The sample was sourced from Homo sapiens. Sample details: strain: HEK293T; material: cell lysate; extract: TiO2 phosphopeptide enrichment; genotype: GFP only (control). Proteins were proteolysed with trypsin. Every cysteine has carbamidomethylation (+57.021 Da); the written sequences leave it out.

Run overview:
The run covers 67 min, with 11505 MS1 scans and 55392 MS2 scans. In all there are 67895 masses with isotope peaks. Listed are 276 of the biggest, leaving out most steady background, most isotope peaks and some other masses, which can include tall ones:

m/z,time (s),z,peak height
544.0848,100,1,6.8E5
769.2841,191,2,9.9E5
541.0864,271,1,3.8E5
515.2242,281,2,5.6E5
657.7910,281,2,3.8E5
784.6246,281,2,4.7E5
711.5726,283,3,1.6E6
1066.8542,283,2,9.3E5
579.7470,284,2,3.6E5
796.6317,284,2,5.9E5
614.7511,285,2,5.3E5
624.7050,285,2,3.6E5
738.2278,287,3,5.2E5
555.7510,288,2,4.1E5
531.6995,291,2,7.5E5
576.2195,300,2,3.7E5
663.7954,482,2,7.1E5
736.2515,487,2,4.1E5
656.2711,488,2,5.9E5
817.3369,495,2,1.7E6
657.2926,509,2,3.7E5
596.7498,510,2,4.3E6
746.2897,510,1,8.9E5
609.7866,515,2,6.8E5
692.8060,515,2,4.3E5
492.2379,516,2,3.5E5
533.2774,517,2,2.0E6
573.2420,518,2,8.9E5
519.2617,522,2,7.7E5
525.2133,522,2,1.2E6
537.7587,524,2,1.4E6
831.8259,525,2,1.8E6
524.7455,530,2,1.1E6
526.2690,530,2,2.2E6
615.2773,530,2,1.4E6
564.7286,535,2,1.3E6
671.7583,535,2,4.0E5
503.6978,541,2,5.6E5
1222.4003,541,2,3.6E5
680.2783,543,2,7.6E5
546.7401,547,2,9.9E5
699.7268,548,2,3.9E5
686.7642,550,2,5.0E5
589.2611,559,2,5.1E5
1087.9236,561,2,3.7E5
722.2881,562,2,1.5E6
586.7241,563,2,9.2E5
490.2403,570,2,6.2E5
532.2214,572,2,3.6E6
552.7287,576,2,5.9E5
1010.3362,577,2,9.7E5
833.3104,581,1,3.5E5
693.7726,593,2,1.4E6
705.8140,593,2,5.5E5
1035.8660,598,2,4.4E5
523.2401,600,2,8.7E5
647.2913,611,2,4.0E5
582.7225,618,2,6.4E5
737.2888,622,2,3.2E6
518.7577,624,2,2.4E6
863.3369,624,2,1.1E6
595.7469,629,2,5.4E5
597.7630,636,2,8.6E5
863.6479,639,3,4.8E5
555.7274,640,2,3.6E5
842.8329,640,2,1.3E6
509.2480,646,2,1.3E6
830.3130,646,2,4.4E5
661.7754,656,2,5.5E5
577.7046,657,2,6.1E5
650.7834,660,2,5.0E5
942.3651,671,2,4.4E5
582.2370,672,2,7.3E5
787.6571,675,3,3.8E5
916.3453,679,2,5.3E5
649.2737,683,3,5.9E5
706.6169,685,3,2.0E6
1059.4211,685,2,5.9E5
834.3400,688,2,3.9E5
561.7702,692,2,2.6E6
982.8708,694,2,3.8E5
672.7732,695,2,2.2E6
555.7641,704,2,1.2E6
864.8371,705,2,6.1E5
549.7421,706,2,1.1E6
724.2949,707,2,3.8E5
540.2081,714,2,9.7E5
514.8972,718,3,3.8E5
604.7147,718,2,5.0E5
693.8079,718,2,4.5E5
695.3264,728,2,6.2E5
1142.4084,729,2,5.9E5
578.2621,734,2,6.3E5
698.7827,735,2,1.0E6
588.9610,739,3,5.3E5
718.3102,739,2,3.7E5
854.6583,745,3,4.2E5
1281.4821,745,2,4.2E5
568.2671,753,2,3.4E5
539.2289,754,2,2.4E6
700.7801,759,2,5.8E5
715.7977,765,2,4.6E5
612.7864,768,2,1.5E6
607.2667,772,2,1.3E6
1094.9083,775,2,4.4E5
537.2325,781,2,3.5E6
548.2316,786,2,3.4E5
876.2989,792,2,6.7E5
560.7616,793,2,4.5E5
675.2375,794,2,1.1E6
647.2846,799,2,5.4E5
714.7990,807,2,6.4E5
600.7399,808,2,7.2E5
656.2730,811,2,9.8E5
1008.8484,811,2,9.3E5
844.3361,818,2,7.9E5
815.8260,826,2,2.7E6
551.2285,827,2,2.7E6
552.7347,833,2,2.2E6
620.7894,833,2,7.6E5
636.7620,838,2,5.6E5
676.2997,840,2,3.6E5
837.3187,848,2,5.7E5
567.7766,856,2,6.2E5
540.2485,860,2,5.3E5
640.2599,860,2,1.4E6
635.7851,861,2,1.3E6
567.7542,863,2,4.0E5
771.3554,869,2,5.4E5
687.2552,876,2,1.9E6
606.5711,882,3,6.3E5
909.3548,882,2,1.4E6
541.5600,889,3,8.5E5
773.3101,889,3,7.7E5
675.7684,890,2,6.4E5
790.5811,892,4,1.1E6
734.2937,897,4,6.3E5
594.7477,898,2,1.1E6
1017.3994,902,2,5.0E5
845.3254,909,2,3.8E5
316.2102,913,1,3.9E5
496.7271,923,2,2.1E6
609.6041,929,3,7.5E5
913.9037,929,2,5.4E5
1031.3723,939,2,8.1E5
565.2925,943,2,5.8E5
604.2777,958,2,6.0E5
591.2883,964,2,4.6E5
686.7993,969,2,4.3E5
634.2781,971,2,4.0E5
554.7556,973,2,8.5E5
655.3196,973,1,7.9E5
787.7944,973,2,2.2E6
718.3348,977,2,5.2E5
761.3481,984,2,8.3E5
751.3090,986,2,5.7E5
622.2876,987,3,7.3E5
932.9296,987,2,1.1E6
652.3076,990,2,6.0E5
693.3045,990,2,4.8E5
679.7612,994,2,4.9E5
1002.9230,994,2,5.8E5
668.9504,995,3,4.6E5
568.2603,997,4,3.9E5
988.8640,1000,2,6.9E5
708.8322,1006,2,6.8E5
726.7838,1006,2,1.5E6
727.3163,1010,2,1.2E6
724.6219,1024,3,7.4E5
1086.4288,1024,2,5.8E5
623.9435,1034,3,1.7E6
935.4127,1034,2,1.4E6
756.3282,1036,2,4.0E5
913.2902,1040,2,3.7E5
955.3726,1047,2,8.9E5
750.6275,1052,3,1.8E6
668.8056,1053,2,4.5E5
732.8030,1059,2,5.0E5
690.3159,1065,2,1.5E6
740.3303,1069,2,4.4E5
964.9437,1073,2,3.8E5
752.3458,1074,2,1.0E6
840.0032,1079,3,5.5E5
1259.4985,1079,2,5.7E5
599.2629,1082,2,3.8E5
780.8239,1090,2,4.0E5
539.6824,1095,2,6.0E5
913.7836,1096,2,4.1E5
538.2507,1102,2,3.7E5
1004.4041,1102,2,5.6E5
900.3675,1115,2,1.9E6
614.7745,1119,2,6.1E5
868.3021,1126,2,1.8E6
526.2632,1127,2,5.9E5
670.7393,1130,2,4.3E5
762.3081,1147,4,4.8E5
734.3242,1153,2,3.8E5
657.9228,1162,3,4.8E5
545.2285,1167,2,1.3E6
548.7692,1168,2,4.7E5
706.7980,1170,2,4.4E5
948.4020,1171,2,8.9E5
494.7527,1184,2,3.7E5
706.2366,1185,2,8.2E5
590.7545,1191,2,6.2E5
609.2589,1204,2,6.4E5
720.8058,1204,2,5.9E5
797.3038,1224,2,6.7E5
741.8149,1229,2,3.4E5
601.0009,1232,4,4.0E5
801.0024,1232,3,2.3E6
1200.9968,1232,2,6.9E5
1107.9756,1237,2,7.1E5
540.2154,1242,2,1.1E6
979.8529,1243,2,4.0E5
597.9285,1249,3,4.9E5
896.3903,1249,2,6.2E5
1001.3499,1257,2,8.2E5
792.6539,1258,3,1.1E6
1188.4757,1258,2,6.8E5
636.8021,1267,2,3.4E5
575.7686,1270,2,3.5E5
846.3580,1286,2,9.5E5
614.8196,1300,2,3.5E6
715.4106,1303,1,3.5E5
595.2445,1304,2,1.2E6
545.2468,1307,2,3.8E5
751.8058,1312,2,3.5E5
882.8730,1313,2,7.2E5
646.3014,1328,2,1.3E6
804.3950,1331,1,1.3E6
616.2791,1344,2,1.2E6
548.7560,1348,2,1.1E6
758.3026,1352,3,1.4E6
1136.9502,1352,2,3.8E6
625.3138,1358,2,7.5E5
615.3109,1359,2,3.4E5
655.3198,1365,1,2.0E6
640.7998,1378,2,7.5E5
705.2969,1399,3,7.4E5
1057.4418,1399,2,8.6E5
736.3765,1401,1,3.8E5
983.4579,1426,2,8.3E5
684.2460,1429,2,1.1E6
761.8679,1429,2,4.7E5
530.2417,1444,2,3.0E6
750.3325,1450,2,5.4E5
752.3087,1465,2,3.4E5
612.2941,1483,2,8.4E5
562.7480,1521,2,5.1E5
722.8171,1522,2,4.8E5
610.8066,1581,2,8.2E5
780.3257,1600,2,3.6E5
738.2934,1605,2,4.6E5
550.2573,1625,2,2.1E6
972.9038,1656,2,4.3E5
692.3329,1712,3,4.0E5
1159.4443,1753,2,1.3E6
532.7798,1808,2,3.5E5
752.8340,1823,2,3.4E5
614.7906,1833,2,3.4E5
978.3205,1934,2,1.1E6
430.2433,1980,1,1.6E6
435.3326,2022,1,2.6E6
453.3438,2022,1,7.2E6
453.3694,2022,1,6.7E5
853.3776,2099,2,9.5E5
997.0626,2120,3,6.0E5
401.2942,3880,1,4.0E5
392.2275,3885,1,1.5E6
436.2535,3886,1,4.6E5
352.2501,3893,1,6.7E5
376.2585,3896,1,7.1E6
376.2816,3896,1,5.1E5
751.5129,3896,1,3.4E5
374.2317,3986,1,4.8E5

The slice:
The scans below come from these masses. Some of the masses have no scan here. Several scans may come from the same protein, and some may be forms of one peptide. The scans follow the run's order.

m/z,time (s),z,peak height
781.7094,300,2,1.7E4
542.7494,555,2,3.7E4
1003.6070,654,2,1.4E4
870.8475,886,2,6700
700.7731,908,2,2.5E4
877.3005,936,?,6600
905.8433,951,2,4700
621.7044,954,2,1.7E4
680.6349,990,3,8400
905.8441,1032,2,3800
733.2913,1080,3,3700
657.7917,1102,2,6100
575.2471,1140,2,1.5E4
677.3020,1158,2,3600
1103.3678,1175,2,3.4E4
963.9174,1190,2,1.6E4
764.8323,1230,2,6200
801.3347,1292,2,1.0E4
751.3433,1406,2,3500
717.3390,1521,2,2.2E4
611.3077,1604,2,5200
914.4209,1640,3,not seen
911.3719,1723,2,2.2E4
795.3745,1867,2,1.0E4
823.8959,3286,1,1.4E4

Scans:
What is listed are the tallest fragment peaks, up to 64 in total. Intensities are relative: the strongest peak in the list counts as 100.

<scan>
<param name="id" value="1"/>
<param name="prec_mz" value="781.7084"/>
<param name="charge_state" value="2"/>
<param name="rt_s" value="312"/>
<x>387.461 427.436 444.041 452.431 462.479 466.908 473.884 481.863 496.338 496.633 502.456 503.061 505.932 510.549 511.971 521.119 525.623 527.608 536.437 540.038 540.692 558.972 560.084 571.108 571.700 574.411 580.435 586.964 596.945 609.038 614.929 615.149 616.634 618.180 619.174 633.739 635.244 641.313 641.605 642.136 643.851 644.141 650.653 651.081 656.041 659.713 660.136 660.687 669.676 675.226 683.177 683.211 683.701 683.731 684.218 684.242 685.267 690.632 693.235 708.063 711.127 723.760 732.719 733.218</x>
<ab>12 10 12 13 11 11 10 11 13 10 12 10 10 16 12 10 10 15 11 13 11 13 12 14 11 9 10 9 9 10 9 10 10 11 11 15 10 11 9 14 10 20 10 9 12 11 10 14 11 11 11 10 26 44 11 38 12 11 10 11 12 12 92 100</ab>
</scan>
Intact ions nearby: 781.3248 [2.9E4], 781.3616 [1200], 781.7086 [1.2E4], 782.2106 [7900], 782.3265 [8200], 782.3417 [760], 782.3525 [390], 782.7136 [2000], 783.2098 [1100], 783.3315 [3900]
Leading candidate: no confident match

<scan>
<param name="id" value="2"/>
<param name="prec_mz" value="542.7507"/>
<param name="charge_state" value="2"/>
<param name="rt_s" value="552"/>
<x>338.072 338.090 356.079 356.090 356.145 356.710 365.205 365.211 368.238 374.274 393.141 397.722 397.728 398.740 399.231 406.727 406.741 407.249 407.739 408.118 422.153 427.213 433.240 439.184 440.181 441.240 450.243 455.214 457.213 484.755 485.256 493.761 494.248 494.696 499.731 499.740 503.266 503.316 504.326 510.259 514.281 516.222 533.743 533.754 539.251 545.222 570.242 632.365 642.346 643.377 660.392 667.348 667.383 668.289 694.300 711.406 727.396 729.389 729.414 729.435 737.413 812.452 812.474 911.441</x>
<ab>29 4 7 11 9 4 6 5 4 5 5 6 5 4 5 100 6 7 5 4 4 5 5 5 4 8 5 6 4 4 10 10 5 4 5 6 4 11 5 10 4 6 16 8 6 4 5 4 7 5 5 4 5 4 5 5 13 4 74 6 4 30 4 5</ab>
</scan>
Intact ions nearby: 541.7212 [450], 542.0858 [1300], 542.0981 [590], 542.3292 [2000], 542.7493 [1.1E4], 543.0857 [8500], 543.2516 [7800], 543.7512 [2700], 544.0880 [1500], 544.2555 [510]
Leading candidate: SST[Phospho]PEEVKK - 0.95
What each peak is: 338.07 (b3-H2O), 356.09 (b3), 356.15 (internal-PEE), 365.21 (y6 2+), 374.27 (y3), 406.73 (y7-H3PO4 2+), 408.12 (internal-T[Phospho]PE), 450.24 (y8-H3PO4 2+), 455.21 (internal-PEEV), 493.76 (prec-H3PO4 2+), 503.32 (y4), 533.74 (prec-H2O 2+), 632.37 (y5), 711.41 (y6-H2O), 729.41 (y6), 812.45 (y7-H3PO4)

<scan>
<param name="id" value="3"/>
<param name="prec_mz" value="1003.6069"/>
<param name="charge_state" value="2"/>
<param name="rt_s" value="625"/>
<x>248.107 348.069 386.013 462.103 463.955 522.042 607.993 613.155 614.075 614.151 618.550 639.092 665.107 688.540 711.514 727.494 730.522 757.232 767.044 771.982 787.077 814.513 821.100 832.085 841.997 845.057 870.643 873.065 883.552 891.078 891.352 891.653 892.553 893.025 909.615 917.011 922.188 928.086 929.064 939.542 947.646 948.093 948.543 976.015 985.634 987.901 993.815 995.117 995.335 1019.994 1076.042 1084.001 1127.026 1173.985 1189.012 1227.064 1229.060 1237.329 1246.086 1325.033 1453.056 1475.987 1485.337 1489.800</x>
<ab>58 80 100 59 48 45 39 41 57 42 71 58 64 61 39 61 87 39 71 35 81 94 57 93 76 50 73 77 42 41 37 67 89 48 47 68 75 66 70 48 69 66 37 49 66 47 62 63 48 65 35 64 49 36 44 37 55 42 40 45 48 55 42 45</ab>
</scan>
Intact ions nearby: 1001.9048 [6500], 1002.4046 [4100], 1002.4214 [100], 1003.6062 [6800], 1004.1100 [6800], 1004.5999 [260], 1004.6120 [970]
Leading candidate: no reliable match

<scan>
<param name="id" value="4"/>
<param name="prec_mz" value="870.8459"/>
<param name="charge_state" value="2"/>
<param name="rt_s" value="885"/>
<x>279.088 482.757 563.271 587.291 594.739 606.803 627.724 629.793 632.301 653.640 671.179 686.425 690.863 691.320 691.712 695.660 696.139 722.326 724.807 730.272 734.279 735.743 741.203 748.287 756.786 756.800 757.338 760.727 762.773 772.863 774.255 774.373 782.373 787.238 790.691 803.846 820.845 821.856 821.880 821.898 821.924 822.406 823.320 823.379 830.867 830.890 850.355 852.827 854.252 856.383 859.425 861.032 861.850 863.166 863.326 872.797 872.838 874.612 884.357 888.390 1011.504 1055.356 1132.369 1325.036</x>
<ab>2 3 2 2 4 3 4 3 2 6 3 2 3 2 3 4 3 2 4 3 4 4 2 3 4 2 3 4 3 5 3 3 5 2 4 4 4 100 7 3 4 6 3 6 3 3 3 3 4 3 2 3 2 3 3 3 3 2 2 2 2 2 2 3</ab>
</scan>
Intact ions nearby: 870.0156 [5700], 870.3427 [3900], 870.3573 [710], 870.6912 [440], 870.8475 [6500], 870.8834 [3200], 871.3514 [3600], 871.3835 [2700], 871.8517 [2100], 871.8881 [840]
Leading candidate: LDS[Phospho]DRVSSAS[Phospho]STAER - 0.20 or LDSDRVS[Phospho]SAS[Phospho]STAER - 0.10 or LDSDRVSS[Phospho]AS[Phospho]STAER - 0.10 or LDS[Phospho]DRVSSASS[Phospho]TAER - 0.05
Too few site-determining ions to place the modification firmly.
What each peak is for the leading candidate: 563.27 (y5), 632.30 (y6-H3PO4), 730.27 (y6), 748.29 (y13-NH3 2+), 756.79 (y13 2+), 821.86 (prec-H3PO4 2+), 861.85 (prec-H2O 2+)

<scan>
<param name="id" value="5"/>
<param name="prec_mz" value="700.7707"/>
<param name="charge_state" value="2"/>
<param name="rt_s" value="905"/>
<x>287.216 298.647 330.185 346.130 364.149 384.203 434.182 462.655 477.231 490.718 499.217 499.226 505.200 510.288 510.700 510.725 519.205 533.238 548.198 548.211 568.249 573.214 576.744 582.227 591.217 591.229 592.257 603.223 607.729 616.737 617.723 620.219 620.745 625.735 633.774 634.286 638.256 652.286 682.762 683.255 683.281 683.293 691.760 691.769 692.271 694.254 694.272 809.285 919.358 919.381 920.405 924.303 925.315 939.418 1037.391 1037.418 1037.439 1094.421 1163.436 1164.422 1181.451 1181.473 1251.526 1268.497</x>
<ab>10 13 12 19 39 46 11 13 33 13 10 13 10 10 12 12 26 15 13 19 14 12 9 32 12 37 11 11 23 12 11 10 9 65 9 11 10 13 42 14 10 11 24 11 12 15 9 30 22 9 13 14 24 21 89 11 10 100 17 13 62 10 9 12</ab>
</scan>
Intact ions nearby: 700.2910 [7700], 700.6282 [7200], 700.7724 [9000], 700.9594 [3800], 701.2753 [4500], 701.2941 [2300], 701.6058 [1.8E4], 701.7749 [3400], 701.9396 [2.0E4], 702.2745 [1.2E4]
Leading candidate: RSAS[Phospho]PDDDLGSSN - 0.80 or RS[Phospho]ASPDDDLGSSN - 0.15
Too few site-determining ions to place the modification firmly.
What each peak is for the leading candidate: 298.65 (b6-H3PO4 2+), 346.13 (y4-H2O), 364.15 (y4), 384.20 (b4-H3PO4), 462.66 (b8 2+), 477.23 (y5), 519.21 (b9 2+), 582.23 (b11-H2O 2+), 591.23 (b11 2+), 592.26 (y6), 625.74 (b12-H2O 2+), 691.76 (prec-H2O 2+), 694.25 (b6), 809.29 (b7), 919.36 (y9), 924.30 (b8), 939.42 (b9-H3PO4), 1037.39 (b9), 1094.42 (b10), 1163.44 (b11-H2O), 1164.42 (b11-NH3), 1181.45 (b11), 1268.50 (b12)

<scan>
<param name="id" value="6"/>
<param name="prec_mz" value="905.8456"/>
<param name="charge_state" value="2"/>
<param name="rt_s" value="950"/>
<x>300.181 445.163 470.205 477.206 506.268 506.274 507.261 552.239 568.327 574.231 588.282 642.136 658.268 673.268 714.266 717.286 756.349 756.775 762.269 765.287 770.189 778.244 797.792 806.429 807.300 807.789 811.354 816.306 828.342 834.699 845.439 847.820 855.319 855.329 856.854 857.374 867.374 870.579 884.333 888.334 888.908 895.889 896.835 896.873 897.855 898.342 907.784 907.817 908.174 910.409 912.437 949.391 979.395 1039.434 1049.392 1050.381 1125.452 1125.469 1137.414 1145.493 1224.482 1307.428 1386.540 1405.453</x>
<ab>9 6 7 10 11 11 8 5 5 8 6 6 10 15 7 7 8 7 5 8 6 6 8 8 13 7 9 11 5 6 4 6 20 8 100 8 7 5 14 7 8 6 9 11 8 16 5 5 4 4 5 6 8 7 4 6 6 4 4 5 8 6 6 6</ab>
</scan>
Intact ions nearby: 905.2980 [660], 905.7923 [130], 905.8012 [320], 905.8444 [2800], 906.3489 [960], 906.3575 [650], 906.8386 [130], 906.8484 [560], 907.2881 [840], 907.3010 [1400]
Leading candidate: TPTCQSSTDCS[Phospho]PYAR - 0.85
What each peak is: 506.27 (y4), 574.23 (internal-PTCQS), 673.27 (y5), 797.79 (y13-H2O 2+), 855.32 (y14 2+), 856.85 (prec-H3PO4 2+), 896.84 (prec-H2O 2+), 1049.39 (y8), 1125.47 (y10-H3PO4)

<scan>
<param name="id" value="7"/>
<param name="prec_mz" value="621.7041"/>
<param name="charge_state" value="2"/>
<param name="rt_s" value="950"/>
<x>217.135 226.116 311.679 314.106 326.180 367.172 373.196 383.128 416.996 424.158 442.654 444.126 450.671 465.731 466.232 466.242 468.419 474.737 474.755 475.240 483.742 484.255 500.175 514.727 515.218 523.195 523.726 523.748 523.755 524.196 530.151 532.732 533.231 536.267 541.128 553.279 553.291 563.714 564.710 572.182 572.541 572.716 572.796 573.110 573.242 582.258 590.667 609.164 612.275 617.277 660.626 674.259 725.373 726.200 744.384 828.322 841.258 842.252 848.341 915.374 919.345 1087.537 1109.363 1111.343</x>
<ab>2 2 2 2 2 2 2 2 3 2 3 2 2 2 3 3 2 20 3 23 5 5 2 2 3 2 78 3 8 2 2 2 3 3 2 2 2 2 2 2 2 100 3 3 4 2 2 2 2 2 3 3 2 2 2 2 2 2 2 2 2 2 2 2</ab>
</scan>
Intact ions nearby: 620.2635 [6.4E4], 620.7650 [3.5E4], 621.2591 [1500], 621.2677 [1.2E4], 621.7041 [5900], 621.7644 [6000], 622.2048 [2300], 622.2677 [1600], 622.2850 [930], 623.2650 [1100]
Leading candidate: RFS[Phospho]YS[Phospho]QS[Phospho]K - 0.55 or RFS[Phospho]Y[Phospho]SQS[Phospho]K - 0.05
Too few site-determining ions to place the modification firmly.
What each peak is for the leading candidate: 314.11 (y2), 373.20 (b3-H3PO4), 424.16 (y3-H2O), 536.27 (b4-H3PO4), 572.72 (prec-H3PO4 2+), 609.16 (y4), 674.26 (y5-H3PO4), 841.26 (y6-H3PO4)

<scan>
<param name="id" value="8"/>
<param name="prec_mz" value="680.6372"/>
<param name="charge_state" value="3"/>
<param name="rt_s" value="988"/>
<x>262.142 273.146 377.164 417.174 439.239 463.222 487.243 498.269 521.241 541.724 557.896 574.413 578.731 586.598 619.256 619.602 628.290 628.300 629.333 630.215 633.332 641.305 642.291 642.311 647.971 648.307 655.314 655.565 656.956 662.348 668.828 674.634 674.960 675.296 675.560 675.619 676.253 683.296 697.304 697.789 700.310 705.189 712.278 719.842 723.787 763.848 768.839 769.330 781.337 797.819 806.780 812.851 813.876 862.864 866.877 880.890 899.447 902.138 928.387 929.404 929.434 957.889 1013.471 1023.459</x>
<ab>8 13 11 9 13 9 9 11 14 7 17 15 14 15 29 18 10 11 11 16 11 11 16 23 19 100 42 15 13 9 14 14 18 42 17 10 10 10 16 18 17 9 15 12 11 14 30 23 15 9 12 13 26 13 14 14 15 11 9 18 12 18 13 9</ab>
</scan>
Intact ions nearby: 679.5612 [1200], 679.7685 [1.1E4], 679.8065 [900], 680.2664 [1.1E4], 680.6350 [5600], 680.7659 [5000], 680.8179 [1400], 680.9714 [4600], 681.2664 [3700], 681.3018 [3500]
Leading candidate: ALMTSHGSVEGRS[Phospho]PSSNDK - 0.75 or ALMTSHGSVEGRSPS[Phospho]SNDK - 0.15
Too few site-determining ions to place the modification firmly.
What each peak is for the leading candidate: 262.14 (y2), 463.22 (y4), 578.73 (y10 2+), 619.26 (y11-H2O 2+), 641.31 (b6), 647.97 (prec-H3PO4 3+), 648.31 (b13-H3PO4 2+), 656.96 (y18 3+), 674.63 (prec-H2O 3+), 674.96 (prec-NH3 3+), 697.30 (b13 2+), 719.84 (y14-H3PO4 2+), 768.84 (y14 2+), 813.88 (y16-H3PO4 2+), 862.86 (y16 2+), 880.89 (b17-H2O 2+), 928.39 (y17 2+), 929.43 (y9-H3PO4), 1013.47 (b10)

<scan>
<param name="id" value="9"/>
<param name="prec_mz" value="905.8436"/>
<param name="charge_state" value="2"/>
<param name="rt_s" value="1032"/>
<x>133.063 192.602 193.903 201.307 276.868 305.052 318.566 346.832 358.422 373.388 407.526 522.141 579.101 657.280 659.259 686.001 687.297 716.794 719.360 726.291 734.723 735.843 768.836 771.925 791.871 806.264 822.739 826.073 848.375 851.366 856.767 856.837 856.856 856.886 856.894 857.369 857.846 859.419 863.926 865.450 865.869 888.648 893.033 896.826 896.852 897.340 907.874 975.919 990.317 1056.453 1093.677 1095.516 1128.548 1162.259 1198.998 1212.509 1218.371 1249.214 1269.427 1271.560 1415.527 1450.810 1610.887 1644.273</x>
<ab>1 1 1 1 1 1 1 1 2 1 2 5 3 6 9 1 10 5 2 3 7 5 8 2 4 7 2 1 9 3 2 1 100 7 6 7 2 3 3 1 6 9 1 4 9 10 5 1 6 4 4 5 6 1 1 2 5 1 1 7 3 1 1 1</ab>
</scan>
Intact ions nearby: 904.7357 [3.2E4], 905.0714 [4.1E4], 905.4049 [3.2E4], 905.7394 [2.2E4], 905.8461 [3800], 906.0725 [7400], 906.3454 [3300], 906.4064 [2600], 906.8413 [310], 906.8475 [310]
Leading candidate: T[Phospho]PTCQSSTDCSPYAR - 0.50 or TPTCQS[Phospho]STDCSPYAR - 0.05
Too few site-determining ions to place the modification firmly.
What each peak is for the leading candidate: 522.14 (b4-H2O), 856.86 (prec-H3PO4 2+), 896.83 (prec-H2O 2+), 897.34 (prec-NH3 2+), 1056.45 (y9), 1218.37 (b10)

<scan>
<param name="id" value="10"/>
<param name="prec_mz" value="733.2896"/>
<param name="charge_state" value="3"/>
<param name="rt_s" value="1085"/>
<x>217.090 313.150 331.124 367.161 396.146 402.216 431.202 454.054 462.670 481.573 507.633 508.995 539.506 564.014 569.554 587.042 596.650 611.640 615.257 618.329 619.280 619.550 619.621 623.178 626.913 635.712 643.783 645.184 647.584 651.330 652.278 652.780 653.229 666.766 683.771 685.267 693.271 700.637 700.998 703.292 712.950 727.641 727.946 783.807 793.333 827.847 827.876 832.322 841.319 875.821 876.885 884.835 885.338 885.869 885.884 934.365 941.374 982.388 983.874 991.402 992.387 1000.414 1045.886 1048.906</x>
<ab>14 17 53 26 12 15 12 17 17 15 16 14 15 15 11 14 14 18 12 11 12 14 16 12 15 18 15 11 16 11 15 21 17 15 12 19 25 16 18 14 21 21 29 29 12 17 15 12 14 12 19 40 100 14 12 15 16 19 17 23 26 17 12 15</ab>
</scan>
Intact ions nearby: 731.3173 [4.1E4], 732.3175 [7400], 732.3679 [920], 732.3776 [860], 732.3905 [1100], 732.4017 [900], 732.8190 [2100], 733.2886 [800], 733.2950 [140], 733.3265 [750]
Leading candidate: TDNVSDFSES[Phospho]SDSENSNKR - 0.25 or TDNVSDFSESS[Phospho]DSENSNKR - 0.25 or TDNVSDFSESSDS[Phospho]ENSNKR - 0.25 or TDNVSDFS[Phospho]ESSDSENSNKR - 0.15
Too few site-determining ions to place the modification firmly.
What each peak is for the leading candidate: 331.12 (b3), 618.33 (y5), 700.64 (prec-H3PO4 3+), 783.81 (y13 2+), 832.32 (y14-H2O 2+), 841.32 (y14 2+), 875.82 (y15-H2O 2+), 884.84 (y15 2+), 934.37 (y16 2+), 982.39 (y17-H2O 2+), 991.40 (y17 2+), 1048.91 (y18 2+)

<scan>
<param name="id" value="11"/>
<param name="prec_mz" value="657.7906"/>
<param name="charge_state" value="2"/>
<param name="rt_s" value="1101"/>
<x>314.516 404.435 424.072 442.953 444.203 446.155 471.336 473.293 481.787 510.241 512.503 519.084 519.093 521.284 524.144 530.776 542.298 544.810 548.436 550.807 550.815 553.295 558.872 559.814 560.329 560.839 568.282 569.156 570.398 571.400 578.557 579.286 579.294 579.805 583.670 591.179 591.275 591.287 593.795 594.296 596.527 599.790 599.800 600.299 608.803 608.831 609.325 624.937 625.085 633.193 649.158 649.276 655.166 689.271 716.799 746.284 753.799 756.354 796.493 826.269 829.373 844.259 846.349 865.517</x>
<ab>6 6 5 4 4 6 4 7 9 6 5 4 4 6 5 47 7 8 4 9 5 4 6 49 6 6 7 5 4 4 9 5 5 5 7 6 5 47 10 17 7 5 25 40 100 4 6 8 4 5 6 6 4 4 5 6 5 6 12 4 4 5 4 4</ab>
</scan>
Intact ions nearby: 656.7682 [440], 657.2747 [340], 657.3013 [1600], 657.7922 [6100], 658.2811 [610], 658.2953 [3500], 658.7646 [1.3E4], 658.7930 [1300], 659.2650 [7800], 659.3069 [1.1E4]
Leading candidate: SS[Phospho]PS[Phospho]PEVVKPK - 0.70 or S[Phospho]SPS[Phospho]PEVVKPK - 0.25
Too few site-determining ions to place the modification firmly.
What each peak is for the leading candidate: 471.34 (y4), 481.79 (y9-H3PO4 2+), 519.09 (b4), 530.78 (y9 2+), 570.40 (y5), 608.80 (prec-H3PO4 2+), 649.28 (prec-NH3 2+), 746.28 (b7-H3PO4), 796.49 (y7), 844.26 (b7), 865.52 (y8-H3PO4)

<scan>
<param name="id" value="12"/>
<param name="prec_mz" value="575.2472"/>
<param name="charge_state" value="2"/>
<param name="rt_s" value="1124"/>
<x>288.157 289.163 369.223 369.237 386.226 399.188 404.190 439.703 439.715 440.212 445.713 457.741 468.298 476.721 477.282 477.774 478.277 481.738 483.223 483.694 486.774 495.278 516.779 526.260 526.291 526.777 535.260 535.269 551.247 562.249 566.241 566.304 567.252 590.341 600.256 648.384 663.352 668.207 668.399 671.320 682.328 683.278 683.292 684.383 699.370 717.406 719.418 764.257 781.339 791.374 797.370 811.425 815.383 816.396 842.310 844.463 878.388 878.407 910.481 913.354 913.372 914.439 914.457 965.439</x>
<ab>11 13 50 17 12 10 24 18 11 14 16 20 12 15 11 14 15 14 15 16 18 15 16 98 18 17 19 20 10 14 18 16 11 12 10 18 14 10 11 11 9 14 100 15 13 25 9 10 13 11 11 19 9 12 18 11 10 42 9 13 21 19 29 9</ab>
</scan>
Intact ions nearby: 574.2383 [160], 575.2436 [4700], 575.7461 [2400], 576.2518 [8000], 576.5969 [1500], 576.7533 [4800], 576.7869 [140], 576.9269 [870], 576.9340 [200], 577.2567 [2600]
Leading candidate: HVS[Phospho]PVT[Phospho]PPR - 0.99
What each peak is: 369.22 (y3), 526.26 (prec-H3PO4 2+), 566.24 (prec-H2O 2+), 600.26 (b5), 648.38 (y6-H3PO4), 683.29 (b6-H3PO4), 815.38 (y7-H3PO4), 913.35 (y7), 914.46 (y8-H3PO4)

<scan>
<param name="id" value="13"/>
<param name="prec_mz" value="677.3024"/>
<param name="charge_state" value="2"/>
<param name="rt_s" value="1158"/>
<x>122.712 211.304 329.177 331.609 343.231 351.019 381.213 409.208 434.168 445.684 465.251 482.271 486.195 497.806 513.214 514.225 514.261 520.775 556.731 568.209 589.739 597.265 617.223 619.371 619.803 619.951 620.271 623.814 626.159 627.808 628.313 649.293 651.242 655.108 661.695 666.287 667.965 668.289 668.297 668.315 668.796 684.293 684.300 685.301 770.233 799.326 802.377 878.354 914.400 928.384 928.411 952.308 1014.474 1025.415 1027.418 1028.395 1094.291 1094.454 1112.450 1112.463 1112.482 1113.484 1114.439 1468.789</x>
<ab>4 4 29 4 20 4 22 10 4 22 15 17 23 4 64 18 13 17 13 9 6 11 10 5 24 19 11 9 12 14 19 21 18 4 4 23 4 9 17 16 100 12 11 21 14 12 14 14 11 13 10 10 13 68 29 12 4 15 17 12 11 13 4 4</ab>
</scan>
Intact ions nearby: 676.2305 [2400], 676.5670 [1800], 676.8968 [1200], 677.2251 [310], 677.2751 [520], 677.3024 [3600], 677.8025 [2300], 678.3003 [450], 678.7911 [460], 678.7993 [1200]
Leading candidate: QLSPEDSSS[Phospho]PVK - 0.80 or QLSPEDSS[Phospho]SPVK - 0.15
Too few site-determining ions to place the modification firmly.
What each peak is for the leading candidate: 329.18 (b3), 343.23 (y3), 409.21 (b4-NH3), 513.21 (y9 2+), 556.73 (y10 2+), 597.27 (y5), 628.31 (prec-H3PO4 2+), 666.29 (y6-H2O), 668.30 (prec-H2O 2+), 668.80 (prec-NH3 2+), 684.29 (y6), 799.33 (y7), 928.38 (y8), 1014.47 (y10-H3PO4), 1025.42 (y9), 1094.45 (y10-H2O), 1112.45 (y10)

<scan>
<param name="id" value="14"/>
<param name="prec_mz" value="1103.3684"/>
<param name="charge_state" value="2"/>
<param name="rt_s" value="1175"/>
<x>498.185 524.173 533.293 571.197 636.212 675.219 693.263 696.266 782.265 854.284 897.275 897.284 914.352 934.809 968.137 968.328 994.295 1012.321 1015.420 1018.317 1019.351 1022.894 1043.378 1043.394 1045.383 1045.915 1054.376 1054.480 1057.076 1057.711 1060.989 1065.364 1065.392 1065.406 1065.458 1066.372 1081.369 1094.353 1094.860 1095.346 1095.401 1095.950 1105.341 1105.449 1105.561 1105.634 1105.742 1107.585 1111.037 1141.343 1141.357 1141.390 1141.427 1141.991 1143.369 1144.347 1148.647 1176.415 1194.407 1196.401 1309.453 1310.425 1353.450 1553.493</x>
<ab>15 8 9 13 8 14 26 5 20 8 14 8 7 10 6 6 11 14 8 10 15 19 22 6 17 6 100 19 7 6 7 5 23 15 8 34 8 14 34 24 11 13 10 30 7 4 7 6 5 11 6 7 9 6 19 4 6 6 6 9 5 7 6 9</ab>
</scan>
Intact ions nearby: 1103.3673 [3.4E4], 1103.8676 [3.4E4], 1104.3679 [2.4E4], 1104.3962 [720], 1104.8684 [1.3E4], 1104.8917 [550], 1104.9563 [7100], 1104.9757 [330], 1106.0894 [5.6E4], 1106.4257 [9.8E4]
Leading candidate: GLS[Phospho]GEEEDDEPDCCNDER - 0.99
What each peak is: 524.17 (b5), 693.26 (y5), 782.27 (b7), 897.28 (b8), 914.35 (b9-H3PO4), 934.81 (y15 2+), 968.33 (y7), 994.30 (b9-H2O), 1012.32 (b9), 1018.32 (y16 2+), 1043.38 (b10-H3PO4), 1054.38 (prec-H3PO4 2+), 1065.36 (y8), 1094.35 (prec-H2O 2+), 1094.86 (prec-NH3 2+), 1141.36 (b10), 1176.42 (y9-H2O), 1194.41 (y9), 1309.45 (y10), 1353.45 (b12), 1553.49 (y12)

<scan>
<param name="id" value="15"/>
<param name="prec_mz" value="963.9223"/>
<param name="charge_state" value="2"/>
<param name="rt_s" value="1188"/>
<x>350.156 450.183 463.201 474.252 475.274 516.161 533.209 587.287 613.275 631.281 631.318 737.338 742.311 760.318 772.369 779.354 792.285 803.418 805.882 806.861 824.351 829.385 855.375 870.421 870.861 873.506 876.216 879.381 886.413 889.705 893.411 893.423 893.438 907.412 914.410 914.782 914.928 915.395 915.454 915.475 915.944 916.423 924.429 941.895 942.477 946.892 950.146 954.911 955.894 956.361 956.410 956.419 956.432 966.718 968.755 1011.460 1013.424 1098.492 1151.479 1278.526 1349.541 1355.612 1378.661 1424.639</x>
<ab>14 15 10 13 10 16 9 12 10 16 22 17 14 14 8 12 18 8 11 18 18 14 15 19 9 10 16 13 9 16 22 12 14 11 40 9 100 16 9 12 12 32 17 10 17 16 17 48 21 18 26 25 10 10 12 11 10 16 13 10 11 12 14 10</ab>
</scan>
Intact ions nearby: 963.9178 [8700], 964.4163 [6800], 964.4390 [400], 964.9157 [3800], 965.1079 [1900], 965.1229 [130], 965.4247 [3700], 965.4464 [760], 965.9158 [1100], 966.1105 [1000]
Leading candidate: NSNFSVQHPSSTS[Phospho]PTEK - 0.60 or NSNFSVQHPSS[Phospho]TSPTEK - 0.15 or NSNFSVQHPSST[Phospho]SPTEK - 0.05 or NSNFSVQHPS[Phospho]STSPTEK - 0.05
Too few site-determining ions to place the modification firmly.
What each peak is for the leading candidate: 463.20 (b4), 474.25 (y4), 533.21 (b5-NH3), 631.28 (b6-H2O), 742.31 (y6), 760.32 (b7-NH3), 886.41 (a8), 914.41 (b8), 914.93 (prec-H3PO4 2+), 915.45 (y9-H3PO4), 954.91 (prec-H2O 2+), 1011.46 (b9), 1013.42 (y9), 1098.49 (b10), 1278.53 (y11), 1355.61 (b13-H3PO4)

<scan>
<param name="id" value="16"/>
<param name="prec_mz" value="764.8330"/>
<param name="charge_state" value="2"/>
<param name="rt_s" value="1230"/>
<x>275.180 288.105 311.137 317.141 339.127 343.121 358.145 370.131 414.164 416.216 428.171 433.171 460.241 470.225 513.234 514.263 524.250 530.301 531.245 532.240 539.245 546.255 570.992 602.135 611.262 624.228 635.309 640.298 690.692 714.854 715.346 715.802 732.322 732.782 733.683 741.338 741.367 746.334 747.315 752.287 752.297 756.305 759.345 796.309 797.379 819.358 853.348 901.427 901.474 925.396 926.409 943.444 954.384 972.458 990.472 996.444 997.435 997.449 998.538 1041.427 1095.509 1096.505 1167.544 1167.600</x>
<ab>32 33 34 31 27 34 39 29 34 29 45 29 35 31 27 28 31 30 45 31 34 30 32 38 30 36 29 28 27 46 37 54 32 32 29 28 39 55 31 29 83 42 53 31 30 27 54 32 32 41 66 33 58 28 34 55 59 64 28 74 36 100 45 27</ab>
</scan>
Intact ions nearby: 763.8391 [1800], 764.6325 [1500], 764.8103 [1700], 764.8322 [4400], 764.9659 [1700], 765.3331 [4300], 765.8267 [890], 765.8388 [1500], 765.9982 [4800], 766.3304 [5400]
Leading candidate: DTASLSTTPSES[Phospho]PR - 0.70 or DTASLSTTPS[Phospho]ESPR - 0.15
Too few site-determining ions to place the modification firmly.
What each peak is for the leading candidate: 470.23 (b5-H2O), 752.30 (y6), 756.31 (prec-NH3 2+), 759.35 (b8-H2O), 853.35 (y7), 943.44 (b10-H2O), 954.38 (y8), 1041.43 (y9)

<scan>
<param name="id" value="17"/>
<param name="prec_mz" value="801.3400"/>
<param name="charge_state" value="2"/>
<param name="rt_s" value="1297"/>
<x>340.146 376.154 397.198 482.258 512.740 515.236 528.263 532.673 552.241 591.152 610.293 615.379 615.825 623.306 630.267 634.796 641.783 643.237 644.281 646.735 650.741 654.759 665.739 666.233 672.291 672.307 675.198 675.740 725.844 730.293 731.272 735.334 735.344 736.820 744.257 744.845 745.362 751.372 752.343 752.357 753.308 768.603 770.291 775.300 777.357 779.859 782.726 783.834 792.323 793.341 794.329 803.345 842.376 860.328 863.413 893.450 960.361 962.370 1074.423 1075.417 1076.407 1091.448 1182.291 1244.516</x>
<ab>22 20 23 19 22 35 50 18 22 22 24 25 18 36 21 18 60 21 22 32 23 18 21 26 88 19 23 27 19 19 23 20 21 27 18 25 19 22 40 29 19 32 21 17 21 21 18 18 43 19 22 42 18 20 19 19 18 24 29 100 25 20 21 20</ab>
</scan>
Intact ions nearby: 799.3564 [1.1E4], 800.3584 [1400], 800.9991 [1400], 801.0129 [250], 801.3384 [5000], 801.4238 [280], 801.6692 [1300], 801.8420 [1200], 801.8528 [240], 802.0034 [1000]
Leading candidate: EEVGINTETS[Phospho]SAER - 0.35 or EEVGINTETSS[Phospho]AER - 0.20 or EEVGINTET[Phospho]SSAER - 0.20 or EEVGINT[Phospho]ETSSAER - 0.15
Too few site-determining ions to place the modification firmly.
What each peak is for the leading candidate: 340.15 (b3-H2O), 528.26 (b5), 623.31 (y12-H3PO4 2+), 672.29 (y12 2+), 736.82 (y13 2+), 752.34 (prec-H3PO4 2+), 792.32 (prec-H2O 2+), 960.36 (y8), 1074.42 (y9), 1244.52 (y11)

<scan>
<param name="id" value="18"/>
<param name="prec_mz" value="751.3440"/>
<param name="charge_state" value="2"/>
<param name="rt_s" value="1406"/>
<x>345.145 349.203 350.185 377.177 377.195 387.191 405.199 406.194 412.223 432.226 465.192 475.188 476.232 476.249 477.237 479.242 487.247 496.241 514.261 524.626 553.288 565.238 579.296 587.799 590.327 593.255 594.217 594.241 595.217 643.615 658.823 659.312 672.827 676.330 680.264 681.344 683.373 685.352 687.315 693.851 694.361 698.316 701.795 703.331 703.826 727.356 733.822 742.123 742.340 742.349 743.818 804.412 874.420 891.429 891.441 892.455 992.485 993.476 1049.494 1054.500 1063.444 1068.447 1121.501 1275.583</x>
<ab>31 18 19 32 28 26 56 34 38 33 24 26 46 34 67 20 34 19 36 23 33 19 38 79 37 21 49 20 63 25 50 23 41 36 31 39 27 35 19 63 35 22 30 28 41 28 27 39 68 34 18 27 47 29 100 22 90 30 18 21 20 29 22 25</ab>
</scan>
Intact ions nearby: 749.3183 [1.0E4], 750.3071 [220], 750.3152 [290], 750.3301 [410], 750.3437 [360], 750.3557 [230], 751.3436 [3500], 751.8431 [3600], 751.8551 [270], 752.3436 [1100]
Leading candidate: QTS[Phospho]LTSSQLAEEK - 0.90 or QT[Phospho]SLTSSQLAEEK - 0.10
Too few site-determining ions to place the modification firmly.
What each peak is for the leading candidate: 350.19 (y6-H2O 2+), 387.19 (y3-H2O), 405.20 (y3), 412.22 (b4-H3PO4), 476.23 (y4), 553.29 (y10 2+), 587.80 (y11-H3PO4 2+), 594.22 (b5-NH3), 680.26 (b6-H2O), 687.32 (y12 2+), 742.34 (prec-H2O 2+), 804.41 (y7), 874.42 (y8-NH3), 891.44 (y8), 992.49 (y9)

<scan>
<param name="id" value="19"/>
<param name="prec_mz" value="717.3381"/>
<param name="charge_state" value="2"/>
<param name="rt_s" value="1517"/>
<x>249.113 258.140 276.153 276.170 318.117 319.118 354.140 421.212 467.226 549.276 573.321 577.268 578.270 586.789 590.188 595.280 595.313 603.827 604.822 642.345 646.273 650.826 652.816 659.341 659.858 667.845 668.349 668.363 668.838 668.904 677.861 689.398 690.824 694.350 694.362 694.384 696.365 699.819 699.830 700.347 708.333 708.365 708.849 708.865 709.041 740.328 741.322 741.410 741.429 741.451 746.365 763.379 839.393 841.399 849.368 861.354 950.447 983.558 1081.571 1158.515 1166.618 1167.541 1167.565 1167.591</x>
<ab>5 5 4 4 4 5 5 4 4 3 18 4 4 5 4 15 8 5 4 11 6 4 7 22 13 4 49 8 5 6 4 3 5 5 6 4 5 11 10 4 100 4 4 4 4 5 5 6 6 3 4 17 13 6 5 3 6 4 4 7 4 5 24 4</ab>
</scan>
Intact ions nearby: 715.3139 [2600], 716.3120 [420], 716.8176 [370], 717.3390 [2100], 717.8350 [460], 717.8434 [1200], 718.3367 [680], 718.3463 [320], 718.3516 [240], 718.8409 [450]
Leading candidate: EHSLQVS[Phospho]PSLEK - 0.99
What each peak is: 258.14 (y2-H2O), 276.15 (y2), 354.14 (b3), 467.23 (b4), 573.32 (y5), 577.27 (b5-H2O), 595.28 (b5), 603.83 (y11-H3PO4 2+), 642.35 (y6-H3PO4), 652.82 (y11 2+), 668.35 (prec-H3PO4 2+), 694.35 (b6), 708.33 (prec-H2O 2+), 740.33 (y6), 741.41 (y7-H3PO4), 763.38 (b7-H3PO4), 839.39 (y7), 861.35 (b7), 1158.52 (b10), 1167.57 (y10)

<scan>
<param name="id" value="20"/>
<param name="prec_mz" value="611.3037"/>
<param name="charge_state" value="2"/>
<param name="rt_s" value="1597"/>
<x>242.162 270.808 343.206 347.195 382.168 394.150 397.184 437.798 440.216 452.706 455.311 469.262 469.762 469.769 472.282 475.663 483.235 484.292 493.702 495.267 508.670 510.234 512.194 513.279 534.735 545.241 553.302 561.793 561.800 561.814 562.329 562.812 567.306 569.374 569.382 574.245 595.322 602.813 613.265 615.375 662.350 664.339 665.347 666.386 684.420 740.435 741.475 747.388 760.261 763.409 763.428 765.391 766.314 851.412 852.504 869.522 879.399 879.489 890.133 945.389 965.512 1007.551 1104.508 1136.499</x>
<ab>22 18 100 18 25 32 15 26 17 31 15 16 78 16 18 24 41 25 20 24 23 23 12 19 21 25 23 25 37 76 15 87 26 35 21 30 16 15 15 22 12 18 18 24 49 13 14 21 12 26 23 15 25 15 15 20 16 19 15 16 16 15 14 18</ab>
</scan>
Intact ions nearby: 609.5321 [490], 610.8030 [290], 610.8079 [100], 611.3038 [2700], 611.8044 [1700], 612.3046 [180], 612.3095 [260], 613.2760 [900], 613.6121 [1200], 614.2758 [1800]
Leading candidate: VSS[Phospho]QGNLIPAR - 0.70 or VS[Phospho]SQGNLIPAR - 0.25
Too few site-determining ions to place the modification firmly.
What each peak is for the leading candidate: 343.21 (y3), 469.26 (y9-H3PO4 2+), 569.37 (y5), 666.39 (y6-NH3), 740.44 (y7), 766.31 (b7), 879.40 (b8), 1104.51 (y10-H2O)

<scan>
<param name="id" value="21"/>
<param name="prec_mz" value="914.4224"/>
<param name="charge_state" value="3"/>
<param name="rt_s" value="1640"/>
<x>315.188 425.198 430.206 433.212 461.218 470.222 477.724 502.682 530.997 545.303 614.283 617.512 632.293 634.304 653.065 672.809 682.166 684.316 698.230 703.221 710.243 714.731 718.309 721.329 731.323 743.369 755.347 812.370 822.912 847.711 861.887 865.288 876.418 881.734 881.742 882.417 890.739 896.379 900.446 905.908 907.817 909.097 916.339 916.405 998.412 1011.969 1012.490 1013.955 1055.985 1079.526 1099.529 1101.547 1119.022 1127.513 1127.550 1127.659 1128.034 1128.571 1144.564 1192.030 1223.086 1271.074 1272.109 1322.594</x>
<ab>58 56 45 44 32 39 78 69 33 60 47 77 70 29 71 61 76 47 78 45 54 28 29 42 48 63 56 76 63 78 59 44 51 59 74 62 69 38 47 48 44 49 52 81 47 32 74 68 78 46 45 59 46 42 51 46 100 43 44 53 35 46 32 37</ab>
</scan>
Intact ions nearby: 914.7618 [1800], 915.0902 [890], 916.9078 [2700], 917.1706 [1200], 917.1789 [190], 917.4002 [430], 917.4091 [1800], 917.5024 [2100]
Leading candidate: VTGTEGSSSTLVDYTSTSSTGGS[Phospho]PVRK - 0.30 or VTGTEGSSSTLVDY[Phospho]TSTSSTGGSPVRK - 0.10 or VTGTEGSSSTLVDYTSTSS[Phospho]TGGSPVRK - 0.05
Too few site-determining ions to place the modification firmly.
What each peak is for the leading candidate: 470.22 (b5-H2O), 614.28 (b7-H2O), 632.29 (b7), 672.81 (y13 2+), 847.71 (y25 3+), 1011.97 (y19 2+), 1101.55 (b12-H2O), 1127.51 (y22 2+), 1192.03 (y23 2+), 1271.07 (y25 2+)

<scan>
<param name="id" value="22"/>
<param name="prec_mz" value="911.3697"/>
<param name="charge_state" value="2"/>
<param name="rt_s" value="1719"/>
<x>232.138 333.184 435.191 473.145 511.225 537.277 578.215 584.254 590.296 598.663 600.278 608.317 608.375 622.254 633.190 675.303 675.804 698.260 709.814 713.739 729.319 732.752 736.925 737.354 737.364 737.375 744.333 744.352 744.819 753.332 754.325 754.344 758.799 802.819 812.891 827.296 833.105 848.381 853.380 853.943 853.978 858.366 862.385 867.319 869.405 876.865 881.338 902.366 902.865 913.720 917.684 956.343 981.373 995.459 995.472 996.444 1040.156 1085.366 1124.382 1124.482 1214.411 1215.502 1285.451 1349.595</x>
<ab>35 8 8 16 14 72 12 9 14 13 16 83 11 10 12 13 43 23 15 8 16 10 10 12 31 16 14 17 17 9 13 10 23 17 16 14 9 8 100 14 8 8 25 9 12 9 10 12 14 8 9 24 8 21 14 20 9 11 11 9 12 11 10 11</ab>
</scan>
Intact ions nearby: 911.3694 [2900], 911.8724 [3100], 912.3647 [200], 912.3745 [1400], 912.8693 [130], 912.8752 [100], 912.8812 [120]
Leading candidate: AFSS[Phospho]PQEEEEAGFTGR - 0.98
What each peak is: 232.14 (y2), 333.18 (y3), 473.15 (b4), 537.28 (y5), 590.30 (y6-H2O), 600.28 (b6-H3PO4), 608.32 (y6), 675.30 (y12 2+), 698.26 (b6), 709.81 (y13-H3PO4 2+), 729.32 (b7-H3PO4), 737.35 (y7), 753.33 (y14-H3PO4 2+), 758.80 (y13 2+), 827.30 (b7), 848.38 (y8-H2O), 858.37 (b8-H3PO4), 862.39 (prec-H3PO4 2+), 902.37 (prec-H2O 2+), 902.87 (prec-NH3 2+), 956.34 (b8), 995.46 (y9), 1085.37 (b9), 1124.48 (y10), 1214.41 (b10), 1285.45 (b11), 1349.60 (y12)

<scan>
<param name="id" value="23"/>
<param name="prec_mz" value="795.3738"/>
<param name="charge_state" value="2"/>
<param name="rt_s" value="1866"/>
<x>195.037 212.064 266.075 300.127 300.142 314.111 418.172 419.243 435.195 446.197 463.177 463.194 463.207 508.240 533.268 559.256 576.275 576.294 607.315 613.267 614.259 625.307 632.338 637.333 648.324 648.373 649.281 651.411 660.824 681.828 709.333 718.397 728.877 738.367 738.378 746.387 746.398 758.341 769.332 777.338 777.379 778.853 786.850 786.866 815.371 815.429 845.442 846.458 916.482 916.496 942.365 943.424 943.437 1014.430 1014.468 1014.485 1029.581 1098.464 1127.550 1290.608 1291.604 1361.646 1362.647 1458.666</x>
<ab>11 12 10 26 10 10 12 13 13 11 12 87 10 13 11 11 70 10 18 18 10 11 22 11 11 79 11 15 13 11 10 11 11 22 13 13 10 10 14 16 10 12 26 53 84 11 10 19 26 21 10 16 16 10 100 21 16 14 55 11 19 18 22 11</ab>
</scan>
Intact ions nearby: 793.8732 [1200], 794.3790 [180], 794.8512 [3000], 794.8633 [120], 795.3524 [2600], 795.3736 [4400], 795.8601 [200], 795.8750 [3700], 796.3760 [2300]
Leading candidate: NNAYLAQS[Phospho]PQLYK - 0.95
What each peak is: 212.06 (b2-NH3), 300.13 (b3), 435.20 (a4), 463.19 (b4), 463.21 (y7-H2O 2+), 559.26 (b5-NH3), 576.28 (b5), 632.34 (y11-H3PO4 2+), 648.37 (y5), 746.39 (prec-H3PO4 2+), 758.34 (b7-NH3), 786.87 (prec-NH3 2+), 815.37 (y6), 845.44 (y7-H3PO4), 916.48 (y8-H3PO4), 942.37 (b8), 943.42 (y7), 1014.47 (y8), 1029.58 (y9-H3PO4), 1127.55 (y9), 1290.61 (y10), 1361.65 (y11), 1362.65 (y11 isotope), 1458.67 (y12-NH3)

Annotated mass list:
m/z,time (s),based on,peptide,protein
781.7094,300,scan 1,unassigned,-
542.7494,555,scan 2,SST[Phospho]PEEVKK,CFL1
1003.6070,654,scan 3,unassigned,-
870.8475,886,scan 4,LDS[Phospho]DRVSSAS[Phospho]STAER (only a guess),"AFDN, if the peptide is right"
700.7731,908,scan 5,RSAS[Phospho]PDDDLGSSN (site uncertain),SMAP
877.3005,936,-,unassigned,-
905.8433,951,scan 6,TPTCQSSTDCS[Phospho]PYAR,KIF20A
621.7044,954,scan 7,RFS[Phospho]YS[Phospho]QS[Phospho]K (uncertain),"SRSF12, if the peptide is right"
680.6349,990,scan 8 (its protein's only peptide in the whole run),ALMTSHGSVEGRS[Phospho]PSSNDK (site uncertain),ECT2 (rests on one peptide)
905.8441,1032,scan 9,T[Phospho]PTCQSSTDCSPYAR (only a guess),"KIF20A, if the peptide is right"
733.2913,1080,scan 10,TDNVSDFSES[Phospho]SDSENSNKR (site uncertain),JMJD1C
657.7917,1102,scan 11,SS[Phospho]PS[Phospho]PEVVKPK (site uncertain),JMJD1C
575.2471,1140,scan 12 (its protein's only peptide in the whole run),HVS[Phospho]PVT[Phospho]PPR,ADAM9 (rests on one peptide)
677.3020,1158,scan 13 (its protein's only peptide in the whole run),QLSPEDSSS[Phospho]PVK (site uncertain),EME1 (rests on one peptide)
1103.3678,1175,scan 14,GLS[Phospho]GEEEDDEPDCCNDER,DHX57
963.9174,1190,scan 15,NSNFSVQHPSSTS[Phospho]PTEK (site uncertain),ERCC6
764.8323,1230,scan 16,DTASLSTTPSES[Phospho]PR (site uncertain),GPHN
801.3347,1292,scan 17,EEVGINTETS[Phospho]SAER (site uncertain),WRN
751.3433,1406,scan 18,QTS[Phospho]LTSSQLAEEK (site uncertain),AMOTL1
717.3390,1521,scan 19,EHSLQVS[Phospho]PSLEK,KIF20A
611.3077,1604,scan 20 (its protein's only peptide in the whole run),VSS[Phospho]QGNLIPAR (site uncertain),ADAM9 (rests on one peptide)
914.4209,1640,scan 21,VTGTEGSSSTLVDYTSTSSTGGS[Phospho]PVRK (only a guess),"RBBP6, if the peptide is right"
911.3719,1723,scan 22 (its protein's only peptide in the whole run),AFSS[Phospho]PQEEEEAGFTGR,ELOA (rests on one peptide)
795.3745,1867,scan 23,NNAYLAQS[Phospho]PQLYK,DARS1
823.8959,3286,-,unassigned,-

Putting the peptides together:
- Scans 6 and 19: 2 peptides of Kinesin-like protein KIF20A (KIF20A, O95235). These scans cover residues 526-537 and 857-871 of its 890 residues. Scan 9 may belong here too.
- Scans 10 and 11: 2 peptides of Probable JmjC domain-containing histone demethylation protein 2C (JMJD1C, Q15652). These scans cover residues 369-387 and 638-648 of its 2540 residues.
- Scans 12 and 20: 2 peptides of Disintegrin and metalloproteinase domain-containing protein 9 (ADAM9, Q13443). These scans cover residues 756-764 and 797-807 of its 819 residues.